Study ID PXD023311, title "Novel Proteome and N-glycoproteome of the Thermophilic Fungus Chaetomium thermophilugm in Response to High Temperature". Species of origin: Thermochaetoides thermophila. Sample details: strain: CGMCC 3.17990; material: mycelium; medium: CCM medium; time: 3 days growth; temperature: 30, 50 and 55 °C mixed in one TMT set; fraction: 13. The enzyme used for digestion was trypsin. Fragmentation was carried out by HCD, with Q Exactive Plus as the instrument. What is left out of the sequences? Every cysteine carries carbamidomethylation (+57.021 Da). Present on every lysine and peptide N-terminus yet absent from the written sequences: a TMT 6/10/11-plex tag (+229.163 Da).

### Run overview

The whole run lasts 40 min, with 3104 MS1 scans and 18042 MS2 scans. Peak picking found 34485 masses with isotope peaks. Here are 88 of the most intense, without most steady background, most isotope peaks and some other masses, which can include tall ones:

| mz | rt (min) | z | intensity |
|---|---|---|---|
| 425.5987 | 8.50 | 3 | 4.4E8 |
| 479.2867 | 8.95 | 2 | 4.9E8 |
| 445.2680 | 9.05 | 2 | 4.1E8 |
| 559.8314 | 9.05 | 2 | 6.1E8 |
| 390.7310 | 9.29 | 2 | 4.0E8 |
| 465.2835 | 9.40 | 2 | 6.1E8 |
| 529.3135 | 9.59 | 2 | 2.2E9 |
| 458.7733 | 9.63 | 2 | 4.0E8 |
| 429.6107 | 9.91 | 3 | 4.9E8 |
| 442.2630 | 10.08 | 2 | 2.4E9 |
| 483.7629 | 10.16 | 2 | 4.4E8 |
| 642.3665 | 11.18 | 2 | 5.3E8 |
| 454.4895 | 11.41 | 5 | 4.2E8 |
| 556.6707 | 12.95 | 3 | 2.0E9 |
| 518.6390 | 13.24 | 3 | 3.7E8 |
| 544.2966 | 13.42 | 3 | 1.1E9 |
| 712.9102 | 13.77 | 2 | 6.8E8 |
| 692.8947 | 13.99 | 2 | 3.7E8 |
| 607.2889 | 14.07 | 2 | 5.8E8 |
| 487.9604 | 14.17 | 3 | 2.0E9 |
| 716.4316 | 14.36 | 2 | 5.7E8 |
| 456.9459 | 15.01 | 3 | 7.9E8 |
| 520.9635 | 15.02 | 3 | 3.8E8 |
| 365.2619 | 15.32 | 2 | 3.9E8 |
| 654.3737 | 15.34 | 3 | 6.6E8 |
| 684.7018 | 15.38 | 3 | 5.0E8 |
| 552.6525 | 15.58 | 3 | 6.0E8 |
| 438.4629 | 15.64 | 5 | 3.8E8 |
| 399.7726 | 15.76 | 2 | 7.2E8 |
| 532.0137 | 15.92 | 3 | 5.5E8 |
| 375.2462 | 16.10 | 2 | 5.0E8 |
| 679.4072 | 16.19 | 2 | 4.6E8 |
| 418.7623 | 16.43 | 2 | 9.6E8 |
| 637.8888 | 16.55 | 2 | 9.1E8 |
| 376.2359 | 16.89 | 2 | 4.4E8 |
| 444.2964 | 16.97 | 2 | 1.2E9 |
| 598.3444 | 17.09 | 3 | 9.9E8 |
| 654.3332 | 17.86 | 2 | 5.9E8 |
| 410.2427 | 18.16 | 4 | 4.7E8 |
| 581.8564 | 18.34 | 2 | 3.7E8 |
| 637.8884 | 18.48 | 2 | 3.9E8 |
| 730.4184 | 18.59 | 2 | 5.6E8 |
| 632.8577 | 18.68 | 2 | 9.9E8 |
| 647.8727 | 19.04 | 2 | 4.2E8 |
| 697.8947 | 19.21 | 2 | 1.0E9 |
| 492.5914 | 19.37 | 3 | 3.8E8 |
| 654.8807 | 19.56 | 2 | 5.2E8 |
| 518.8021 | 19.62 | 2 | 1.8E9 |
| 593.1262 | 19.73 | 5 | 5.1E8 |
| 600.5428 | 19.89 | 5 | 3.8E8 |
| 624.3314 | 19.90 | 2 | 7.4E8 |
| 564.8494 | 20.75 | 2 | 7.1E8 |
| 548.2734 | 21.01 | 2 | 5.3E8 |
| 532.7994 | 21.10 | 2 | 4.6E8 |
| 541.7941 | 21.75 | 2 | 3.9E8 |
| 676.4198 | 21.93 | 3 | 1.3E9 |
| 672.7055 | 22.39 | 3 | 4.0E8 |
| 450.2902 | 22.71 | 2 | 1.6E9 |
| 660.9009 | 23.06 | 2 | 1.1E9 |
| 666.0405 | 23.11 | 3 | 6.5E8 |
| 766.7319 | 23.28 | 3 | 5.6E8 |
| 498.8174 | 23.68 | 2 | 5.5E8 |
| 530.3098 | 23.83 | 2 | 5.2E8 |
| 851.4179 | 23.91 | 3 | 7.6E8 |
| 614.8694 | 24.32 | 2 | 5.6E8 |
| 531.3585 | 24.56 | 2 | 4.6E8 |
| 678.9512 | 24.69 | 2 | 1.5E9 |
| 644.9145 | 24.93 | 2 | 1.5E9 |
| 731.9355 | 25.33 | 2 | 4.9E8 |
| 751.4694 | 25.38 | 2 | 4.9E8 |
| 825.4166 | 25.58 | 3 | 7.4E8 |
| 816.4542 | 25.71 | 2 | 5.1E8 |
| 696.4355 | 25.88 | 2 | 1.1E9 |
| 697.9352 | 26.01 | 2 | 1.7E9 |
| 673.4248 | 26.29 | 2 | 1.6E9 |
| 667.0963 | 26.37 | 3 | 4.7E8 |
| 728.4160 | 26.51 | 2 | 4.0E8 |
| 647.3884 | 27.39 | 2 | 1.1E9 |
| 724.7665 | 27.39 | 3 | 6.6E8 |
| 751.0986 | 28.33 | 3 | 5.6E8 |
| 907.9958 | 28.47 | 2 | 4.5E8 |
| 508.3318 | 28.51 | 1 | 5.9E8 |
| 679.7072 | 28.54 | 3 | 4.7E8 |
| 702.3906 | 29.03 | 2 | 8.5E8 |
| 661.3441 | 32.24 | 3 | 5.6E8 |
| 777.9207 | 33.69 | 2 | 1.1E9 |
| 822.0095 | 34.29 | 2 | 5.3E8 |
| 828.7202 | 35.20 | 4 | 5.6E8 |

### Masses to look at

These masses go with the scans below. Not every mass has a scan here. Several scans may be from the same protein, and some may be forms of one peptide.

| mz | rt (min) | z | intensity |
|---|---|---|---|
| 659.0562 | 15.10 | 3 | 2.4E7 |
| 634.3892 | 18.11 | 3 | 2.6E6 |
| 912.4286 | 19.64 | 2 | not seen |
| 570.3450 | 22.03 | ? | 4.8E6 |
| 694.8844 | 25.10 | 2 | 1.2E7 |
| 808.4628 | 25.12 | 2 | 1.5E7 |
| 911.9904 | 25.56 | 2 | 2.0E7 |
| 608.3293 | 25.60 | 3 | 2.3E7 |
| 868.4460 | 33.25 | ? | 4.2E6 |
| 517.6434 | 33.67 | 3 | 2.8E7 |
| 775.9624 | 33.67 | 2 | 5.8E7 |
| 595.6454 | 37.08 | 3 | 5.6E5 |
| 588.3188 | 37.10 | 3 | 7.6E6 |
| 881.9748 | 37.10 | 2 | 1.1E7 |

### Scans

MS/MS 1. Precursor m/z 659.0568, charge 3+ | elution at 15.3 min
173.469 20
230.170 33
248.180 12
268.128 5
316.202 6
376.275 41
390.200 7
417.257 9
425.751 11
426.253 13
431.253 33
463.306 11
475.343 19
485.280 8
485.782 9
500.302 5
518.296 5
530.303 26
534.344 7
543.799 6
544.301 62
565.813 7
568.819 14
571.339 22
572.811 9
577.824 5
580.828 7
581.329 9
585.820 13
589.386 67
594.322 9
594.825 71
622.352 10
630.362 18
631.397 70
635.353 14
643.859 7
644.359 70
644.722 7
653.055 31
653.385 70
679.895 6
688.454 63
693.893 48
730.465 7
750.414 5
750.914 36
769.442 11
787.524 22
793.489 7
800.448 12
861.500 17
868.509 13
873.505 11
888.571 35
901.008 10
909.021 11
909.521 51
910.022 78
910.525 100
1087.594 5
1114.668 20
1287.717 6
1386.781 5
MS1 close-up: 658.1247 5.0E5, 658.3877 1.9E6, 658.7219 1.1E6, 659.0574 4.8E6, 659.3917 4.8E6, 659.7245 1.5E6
Potential peptides:
1. CKNPETVVNVK	99%
From: Eukaryotic translation initiation factor 5-like protein (CTHT_0024540, G0S5E7, Chaetomium thermophilum)
Marked peaks:
376.275 → y1
475.343 → y2
589.386 → y3
688.454 → y4
787.524 → y5
888.571 → y6
1114.668 → y8
793.489 → y10²⁺
390.200 → b1
861.500 → b3
431.253 → b3²⁺
1087.594 → b5
544.301 → b5²⁺
594.825 → b6²⁺
1287.717 → b7
644.359 → b7²⁺
1386.781 → b8
693.893 → b8²⁺
750.914 → b9²⁺
800.448 → b10²⁺
500.302 → y7-H2O²⁺
585.820 → b6-H2O²⁺
635.353 → b7-H2O²⁺
653.055 → precursor-H2O³⁺
653.385 → precursor-NH3³⁺
230.170 → intact tag
Further peaks fit a co-eluting peptide: QAAAPTVTTTAVPASK, charge 3, m/z 658.05; its peaks: y2 463.306, y3 534.344, b4 571.339, y4 631.397, y5 730.465, b6 769.442, b7 868.509

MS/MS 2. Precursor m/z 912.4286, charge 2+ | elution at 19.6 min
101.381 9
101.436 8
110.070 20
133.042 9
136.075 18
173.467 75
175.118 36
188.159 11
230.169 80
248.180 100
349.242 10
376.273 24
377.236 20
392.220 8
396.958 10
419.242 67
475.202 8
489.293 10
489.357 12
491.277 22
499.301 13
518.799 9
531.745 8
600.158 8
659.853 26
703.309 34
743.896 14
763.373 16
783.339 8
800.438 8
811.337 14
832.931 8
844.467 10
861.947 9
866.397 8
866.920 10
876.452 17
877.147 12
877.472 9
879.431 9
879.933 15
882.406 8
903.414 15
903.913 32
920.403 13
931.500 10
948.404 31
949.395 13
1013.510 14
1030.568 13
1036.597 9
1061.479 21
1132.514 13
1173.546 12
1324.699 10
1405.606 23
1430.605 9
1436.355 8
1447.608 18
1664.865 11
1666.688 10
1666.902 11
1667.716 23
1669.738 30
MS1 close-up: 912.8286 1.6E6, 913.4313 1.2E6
Potential peptides:
1. FNCCHLATGDMLR	99%
From: Adenylate kinase (ADK1, G0RY15, Chaetomium thermophilum)
Marked peaks:
175.118 → y1
419.242 → y3
763.373 → y7
876.452 → y8
1013.510 → y9
1173.546 → y10
1447.608 → y12
377.236 → b1
491.277 → b2
811.337 → b4
948.404 → b5
1061.479 → b6
1132.514 → b7
1405.606 → b10
703.309 → b10²⁺
1430.605 → y12-NH3
349.242 → a1
783.339 → a4
920.403 → a5
903.414 → precursor-H2O²⁺
903.913 → precursor-NH3²⁺
110.070 → H immonium
133.042 → C(cam) immonium
230.169 → intact tag

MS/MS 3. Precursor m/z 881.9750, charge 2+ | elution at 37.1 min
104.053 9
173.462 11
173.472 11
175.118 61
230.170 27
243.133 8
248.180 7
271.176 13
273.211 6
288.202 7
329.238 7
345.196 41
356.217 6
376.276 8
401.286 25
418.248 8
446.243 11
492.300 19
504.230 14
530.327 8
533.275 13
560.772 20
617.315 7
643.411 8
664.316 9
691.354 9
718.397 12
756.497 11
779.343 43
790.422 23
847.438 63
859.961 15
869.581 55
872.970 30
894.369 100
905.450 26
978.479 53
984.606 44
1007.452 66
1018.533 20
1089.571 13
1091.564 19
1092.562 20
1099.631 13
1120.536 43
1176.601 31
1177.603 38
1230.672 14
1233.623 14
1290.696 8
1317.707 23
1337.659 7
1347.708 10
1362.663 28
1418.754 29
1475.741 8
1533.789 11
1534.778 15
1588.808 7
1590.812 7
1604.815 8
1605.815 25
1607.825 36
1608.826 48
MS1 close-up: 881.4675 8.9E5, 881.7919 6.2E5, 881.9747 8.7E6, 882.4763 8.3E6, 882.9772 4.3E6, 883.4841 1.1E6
Potential peptides:
1. DTSMDDIILEILR	99%
From: Ribosome maturation protein SDO1 (CTHT_0026450, G0S6J6, Chaetomium thermophilum)
Marked peaks:
175.118 → y1
288.202 → y2
401.286 → y3
530.327 → y4
643.411 → y5
756.497 → y6
869.581 → y7
984.606 → y8
1099.631 → y9
1230.672 → y10
1317.707 → y11
1418.754 → y12
345.196 → b1
446.243 → b2
533.275 → b3
664.316 → b4
779.343 → b5
894.369 → b6
1007.452 → b7
1120.536 → b8
1233.623 → b9
1362.663 → b10
1475.741 → b11
271.176 → y2-NH3
418.248 → a2
872.970 → precursor-H2O²⁺
243.133 → int LE
356.217 → int ILE
104.053 → M immonium
230.170 → intact tag

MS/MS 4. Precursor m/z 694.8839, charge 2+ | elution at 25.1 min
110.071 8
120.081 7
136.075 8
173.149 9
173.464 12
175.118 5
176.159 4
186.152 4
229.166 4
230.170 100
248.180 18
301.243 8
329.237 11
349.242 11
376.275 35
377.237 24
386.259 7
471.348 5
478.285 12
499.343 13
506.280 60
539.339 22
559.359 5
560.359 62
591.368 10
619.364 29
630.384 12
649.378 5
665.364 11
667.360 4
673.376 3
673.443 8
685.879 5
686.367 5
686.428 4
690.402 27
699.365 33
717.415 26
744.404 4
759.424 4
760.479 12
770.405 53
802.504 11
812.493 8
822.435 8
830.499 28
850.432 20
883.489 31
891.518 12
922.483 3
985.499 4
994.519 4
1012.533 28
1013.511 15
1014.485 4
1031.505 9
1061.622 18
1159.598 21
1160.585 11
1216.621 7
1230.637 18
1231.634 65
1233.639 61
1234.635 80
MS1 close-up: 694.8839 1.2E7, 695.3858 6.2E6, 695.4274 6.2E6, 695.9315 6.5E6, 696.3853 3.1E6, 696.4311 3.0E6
Potential peptides:
1. FEIACYK	99%
From: Ribosome maturation protein SDO1 (CTHT_0026450, G0S6J6, Chaetomium thermophilum)
Marked peaks:
376.275 → y1
539.339 → y2
699.365 → y3
770.405 → y4
883.489 → y5
1012.533 → y6
377.237 → b1
506.280 → b2
619.364 → b3
690.402 → b4
850.432 → b5
994.519 → y6-H2O
349.242 → a1
478.285 → a2
591.368 → a3
822.435 → a5
685.879 → precursor-H2O²⁺
686.367 → precursor-NH3²⁺
120.081 → F immonium
136.075 → Y immonium
230.170 → intact tag

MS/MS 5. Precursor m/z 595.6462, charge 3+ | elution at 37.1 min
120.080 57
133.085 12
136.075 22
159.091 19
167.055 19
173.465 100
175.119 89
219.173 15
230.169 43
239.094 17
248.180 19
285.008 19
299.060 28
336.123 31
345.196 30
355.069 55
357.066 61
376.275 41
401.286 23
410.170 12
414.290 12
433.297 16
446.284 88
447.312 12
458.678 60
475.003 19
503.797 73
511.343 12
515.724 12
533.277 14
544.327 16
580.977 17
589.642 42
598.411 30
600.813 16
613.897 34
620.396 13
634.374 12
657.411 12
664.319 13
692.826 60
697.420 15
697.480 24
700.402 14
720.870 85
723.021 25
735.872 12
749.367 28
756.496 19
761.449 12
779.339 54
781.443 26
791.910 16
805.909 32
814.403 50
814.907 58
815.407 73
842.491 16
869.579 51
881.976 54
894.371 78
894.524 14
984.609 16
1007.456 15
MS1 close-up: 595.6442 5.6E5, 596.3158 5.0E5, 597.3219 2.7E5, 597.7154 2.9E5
Relative to scan 3, this peptide measures about 21.98 Da heavier. Recurring here: scan 3's b1, b3, b4, b5, y1, y3, y6 and y7.
Potential peptides:
1. DTSMDDIILEILR with a sodium ion in place of a proton (+21.982 Da); the site is not settled	90%
From: Ribosome maturation protein SDO1 (CTHT_0026450, G0S6J6, Chaetomium thermophilum)
Marked peaks:
175.119 → y1
401.286 → y3
756.496 → y6
869.579 → y7
503.797 → y8²⁺
720.870 → y12²⁺
345.196 → b1
533.277 → b3
664.319 → b4
779.339 → b5
589.642 → precursor-H2O³⁺
230.169 → intact tag

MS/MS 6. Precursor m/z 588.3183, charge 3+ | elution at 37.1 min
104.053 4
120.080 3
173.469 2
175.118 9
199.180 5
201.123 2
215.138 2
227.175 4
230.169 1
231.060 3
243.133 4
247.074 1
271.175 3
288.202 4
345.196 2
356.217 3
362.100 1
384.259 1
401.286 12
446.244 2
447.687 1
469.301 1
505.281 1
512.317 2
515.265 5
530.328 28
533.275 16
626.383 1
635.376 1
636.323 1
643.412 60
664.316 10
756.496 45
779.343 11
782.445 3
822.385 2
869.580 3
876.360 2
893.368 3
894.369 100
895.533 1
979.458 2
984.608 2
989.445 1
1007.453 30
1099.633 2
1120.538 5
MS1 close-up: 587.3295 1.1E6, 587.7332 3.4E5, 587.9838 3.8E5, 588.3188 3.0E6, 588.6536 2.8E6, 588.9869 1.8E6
Same neutral mass as scan 3, at another charge and at about the same time. The peaks in common include scan 3's y2, y3, y4, y5, y6, y7, y8 and y9.
Potential peptides:
1. DTSMDDIILEILR	99%
From: Ribosome maturation protein SDO1 (CTHT_0026450, G0S6J6, Chaetomium thermophilum)
Marked peaks:
175.118 → y1
288.202 → y2
401.286 → y3
530.328 → y4
643.412 → y5
756.496 → y6
869.580 → y7
984.608 → y8
1099.633 → y9
345.196 → b1
446.244 → b2
533.275 → b3
664.316 → b4
779.343 → b5
894.369 → b6
1007.453 → b7
1120.538 → b8
271.175 → y2-NH3
384.259 → y3-NH3
512.317 → y4-H2O
626.383 → y5-NH3
515.265 → b3-H2O
876.360 → b6-H2O
989.445 → b7-H2O
505.281 → a3
636.323 → a4
979.458 → a7
199.180 → int II-CO
215.138 → int LE-CO
227.175 → int II
231.060 → int DD
243.133 → int LE
247.074 → int MD
356.217 → int ILE
362.100 → int MDD
469.301 → int IILE
104.053 → M immonium
230.169 → intact tag

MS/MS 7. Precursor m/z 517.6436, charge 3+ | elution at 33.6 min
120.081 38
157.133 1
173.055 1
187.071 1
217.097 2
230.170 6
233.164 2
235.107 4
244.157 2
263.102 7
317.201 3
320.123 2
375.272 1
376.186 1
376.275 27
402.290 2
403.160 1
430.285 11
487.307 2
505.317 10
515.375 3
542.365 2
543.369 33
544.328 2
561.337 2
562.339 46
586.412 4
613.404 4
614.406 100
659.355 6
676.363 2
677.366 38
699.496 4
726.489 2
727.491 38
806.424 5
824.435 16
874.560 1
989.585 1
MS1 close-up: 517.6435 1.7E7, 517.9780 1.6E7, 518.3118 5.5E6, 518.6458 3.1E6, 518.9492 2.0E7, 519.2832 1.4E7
Potential peptides:
1. SLLAIFDGEK	99%
From: Adenylate kinase (ADK1, G0RY15, Chaetomium thermophilum)
Marked peaks:
376.275 → y1
505.317 → y2
562.339 → y3
677.366 → y4
824.435 → y5
317.201 → b1
430.285 → b2
543.369 → b3
614.406 → b4
727.491 → b5
874.560 → b6
989.585 → b7
487.307 → y2-H2O
244.157 → y2-H2O²⁺
544.328 → y3-H2O
659.355 → y4-H2O
806.424 → y5-H2O
402.290 → a2
515.375 → a3
586.412 → a4
699.496 → a5
173.055 → int DG
187.071 → int GE
235.107 → int FD-CO
263.102 → int FD
320.123 → int FDG
376.186 → int IFD
120.081 → F immonium
230.170 → intact tag

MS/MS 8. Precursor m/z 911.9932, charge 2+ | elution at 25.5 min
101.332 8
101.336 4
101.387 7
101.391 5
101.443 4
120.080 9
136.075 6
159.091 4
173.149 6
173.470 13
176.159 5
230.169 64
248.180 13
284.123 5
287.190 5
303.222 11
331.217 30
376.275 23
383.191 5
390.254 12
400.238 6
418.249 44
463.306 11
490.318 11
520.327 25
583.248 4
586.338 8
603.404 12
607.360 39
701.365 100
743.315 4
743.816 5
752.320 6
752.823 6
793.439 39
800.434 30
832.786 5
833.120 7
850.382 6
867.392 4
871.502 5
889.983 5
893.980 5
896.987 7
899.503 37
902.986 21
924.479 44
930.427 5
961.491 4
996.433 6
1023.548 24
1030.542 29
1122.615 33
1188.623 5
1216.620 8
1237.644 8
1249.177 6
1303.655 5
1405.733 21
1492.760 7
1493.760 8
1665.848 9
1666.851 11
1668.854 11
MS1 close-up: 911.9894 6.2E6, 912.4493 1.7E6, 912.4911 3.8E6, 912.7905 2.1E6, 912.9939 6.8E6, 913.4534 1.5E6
Potential peptides:
1. TSPADVVMWSGSK	99%
From: Peptidase C14 caspase domain-containing protein (CTHT_0074520, G0SI51, Chaetomium thermophilum)
Marked peaks:
376.275 → y1
463.306 → y2
520.327 → y3
607.360 → y4
793.439 → y5
924.479 → y6
1023.548 → y7
1122.615 → y8
1237.644 → y9
1405.733 → y11
1492.760 → y12
331.217 → b1
418.249 → b2
586.338 → b4
701.365 → b5
800.434 → b6
899.503 → b7
1030.542 → b8
1216.620 → b9
1303.655 → b10
400.238 → b2-H2O
303.222 → a1
390.254 → a2
871.502 → a7
1188.623 → a9
902.986 → precursor-H2O²⁺
284.123 → int PAD
383.191 → int PADV
159.091 → W immonium
230.169 → intact tag
1493.760 → y12 13C

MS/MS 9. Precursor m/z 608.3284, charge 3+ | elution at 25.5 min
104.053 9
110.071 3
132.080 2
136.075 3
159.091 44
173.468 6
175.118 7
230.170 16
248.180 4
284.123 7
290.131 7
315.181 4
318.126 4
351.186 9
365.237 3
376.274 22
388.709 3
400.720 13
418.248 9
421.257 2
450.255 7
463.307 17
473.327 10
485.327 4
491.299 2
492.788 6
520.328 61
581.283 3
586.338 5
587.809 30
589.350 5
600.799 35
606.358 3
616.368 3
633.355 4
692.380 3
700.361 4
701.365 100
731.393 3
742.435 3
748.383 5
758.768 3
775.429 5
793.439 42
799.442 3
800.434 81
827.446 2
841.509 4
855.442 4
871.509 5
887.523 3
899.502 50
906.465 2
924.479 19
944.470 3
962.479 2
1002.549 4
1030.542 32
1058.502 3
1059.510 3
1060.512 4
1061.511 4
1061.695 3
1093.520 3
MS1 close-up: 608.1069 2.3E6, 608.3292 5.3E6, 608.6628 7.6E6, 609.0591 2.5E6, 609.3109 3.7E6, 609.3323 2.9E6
Same neutral mass as scan 8, in a different charge state and at about the same time. Recurring here: that scan's b6, b7, b8, y1, y2, y3, y5 and y6.
Potential peptides:
1. TSPADVVMWSGSK	99%
From: Peptidase C14 caspase domain-containing protein (CTHT_0074520, G0SI51, Chaetomium thermophilum)
Marked peaks:
376.274 → y1
463.307 → y2
520.328 → y3
793.439 → y5
924.479 → y6
418.248 → b2
586.338 → b4
701.365 → b5
800.434 → b6
899.502 → b7
1030.542 → b8
589.350 → y4-H2O
775.429 → y5-H2O
388.709 → y5-NH3²⁺
906.465 → y6-H2O
871.509 → a7
1002.549 → a8
284.123 → int PAD
290.131 → int MW-CO
318.126 → int MW
104.053 → M immonium
159.091 → W immonium
230.170 → intact tag

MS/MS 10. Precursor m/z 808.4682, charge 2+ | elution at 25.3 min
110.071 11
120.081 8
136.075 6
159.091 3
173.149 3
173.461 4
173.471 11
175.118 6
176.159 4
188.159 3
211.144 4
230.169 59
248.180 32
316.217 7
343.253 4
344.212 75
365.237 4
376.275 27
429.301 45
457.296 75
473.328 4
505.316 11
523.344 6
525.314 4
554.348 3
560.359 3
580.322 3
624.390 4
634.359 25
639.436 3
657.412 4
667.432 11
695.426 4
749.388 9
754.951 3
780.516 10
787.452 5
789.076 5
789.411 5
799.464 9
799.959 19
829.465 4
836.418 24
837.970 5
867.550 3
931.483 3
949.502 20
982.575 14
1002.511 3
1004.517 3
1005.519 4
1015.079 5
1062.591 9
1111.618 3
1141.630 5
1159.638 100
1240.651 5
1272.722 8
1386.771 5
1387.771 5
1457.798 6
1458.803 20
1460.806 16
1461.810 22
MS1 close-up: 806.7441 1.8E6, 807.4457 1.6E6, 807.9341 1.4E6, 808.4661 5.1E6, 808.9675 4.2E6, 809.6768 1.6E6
Potential peptides:
1. NIPLLSDEEK	99%
From: Transcription initiation factor TFIID subunit 12 domain-containing protein (CTHT_0016500, G0S2A1, Chaetomium thermophilum)
Marked peaks:
376.275 → y1
505.316 → y2
634.359 → y3
749.388 → y4
836.418 → y5
949.502 → y6
1062.591 → y7
1159.638 → y8
580.322 → y8²⁺
1272.722 → y9
344.212 → b1
457.296 → b2
554.348 → b3
667.432 → b4
780.516 → b5
867.550 → b6
982.575 → b7
1111.618 → b8
1240.651 → b9
931.483 → y6-H2O
1141.630 → y8-H2O
316.217 → a1
429.301 → a2
639.436 → a4
799.464 → precursor-H2O²⁺
799.959 → precursor-NH3²⁺
211.144 → int IP
230.169 → intact tag

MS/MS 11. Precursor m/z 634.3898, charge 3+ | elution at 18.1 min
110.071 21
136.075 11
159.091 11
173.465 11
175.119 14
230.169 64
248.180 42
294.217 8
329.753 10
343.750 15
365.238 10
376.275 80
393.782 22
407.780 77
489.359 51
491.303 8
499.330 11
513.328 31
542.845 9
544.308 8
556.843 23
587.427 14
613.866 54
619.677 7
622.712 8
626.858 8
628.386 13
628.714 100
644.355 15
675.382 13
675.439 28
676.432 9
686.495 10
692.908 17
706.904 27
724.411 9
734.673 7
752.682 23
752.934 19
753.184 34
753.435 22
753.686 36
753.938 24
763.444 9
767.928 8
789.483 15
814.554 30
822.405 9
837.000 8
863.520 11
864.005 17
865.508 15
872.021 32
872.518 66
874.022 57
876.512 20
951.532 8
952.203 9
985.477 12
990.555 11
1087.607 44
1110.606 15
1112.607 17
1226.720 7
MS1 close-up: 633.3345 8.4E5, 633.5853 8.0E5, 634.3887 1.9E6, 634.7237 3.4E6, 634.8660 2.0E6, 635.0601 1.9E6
Potential peptides:
1. KVQPNSNWIK	99%
From: Transcription initiation factor TFIID subunit 12 domain-containing protein (CTHT_0016500, G0S2A1, Chaetomium thermophilum)
Marked peaks:
376.275 → y1
489.359 → y2
675.439 → y3
789.483 → y4
876.512 → y5
990.555 → y6
1087.607 → y7
544.308 → y7²⁺
587.427 → b1
294.217 → b1²⁺
686.495 → b2
343.750 → b2²⁺
814.554 → b3
407.780 → b3²⁺
513.328 → b5²⁺
556.843 → b6²⁺
1226.720 → b7
613.866 → b7²⁺
706.904 → b8²⁺
763.444 → b9²⁺
628.386 → precursor-H2O³⁺
628.714 → precursor-NH3³⁺
159.091 → W immonium
230.169 → intact tag

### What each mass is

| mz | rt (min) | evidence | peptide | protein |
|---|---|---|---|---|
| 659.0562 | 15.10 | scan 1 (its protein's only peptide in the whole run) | CKNPETVVNVK | Eukaryotic translation initiation factor 5-like protein (G0S5E7) (rests on one peptide) |
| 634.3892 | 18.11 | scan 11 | KVQPNSNWIK | Transcription initiation factor TFIID subunit 12 domain-containing protein (G0S2A1) |
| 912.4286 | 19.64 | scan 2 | FNCCHLATGDMLR | ADK1 |
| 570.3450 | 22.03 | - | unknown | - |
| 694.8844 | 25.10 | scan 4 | FEIACYK | Ribosome maturation protein SDO1 (G0S6J6) |
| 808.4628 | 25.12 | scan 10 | NIPLLSDEEK | Transcription initiation factor TFIID subunit 12 domain-containing protein (G0S2A1) |
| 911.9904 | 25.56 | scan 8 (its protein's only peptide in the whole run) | TSPADVVMWSGSK | Peptidase C14 caspase domain-containing protein (G0SI51) (rests on one peptide) |
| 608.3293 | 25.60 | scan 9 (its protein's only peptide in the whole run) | TSPADVVMWSGSK | Peptidase C14 caspase domain-containing protein (G0SI51) (rests on one peptide) |
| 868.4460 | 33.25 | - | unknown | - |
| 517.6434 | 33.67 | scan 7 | SLLAIFDGEK | ADK1 |
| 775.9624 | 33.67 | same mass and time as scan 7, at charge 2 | SLLAIFDGEK | ADK1 |
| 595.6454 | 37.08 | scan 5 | DTSMDDIILEILR + a sodium ion in place of a proton (+21.982 Da) (site open) | Ribosome maturation protein SDO1 (G0S6J6) |
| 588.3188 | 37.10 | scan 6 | DTSMDDIILEILR | Ribosome maturation protein SDO1 (G0S6J6) |
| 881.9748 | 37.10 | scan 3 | DTSMDDIILEILR | Ribosome maturation protein SDO1 (G0S6J6) |

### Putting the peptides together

- Scans 2 and 7: 2 peptides of Adenylate kinase (ADK1, G0RY15, Chaetomium thermophilum). These scans cover residues 67-79 and 251-260 of its 274 residues.
- Scans 3, 4, 5 and 6: 2 peptides of Ribosome maturation protein SDO1 (CTHT_0026450, G0S6J6, Chaetomium thermophilum). These scans cover residues 27-33 and 78-90 of its 350 residues.
- Scans 10 and 11: 2 peptides of Transcription initiation factor TFIID subunit 12 domain-containing protein (CTHT_0016500, G0S2A1, Chaetomium thermophilum). These scans cover residues 53-62 and 744-753 of its 770 residues.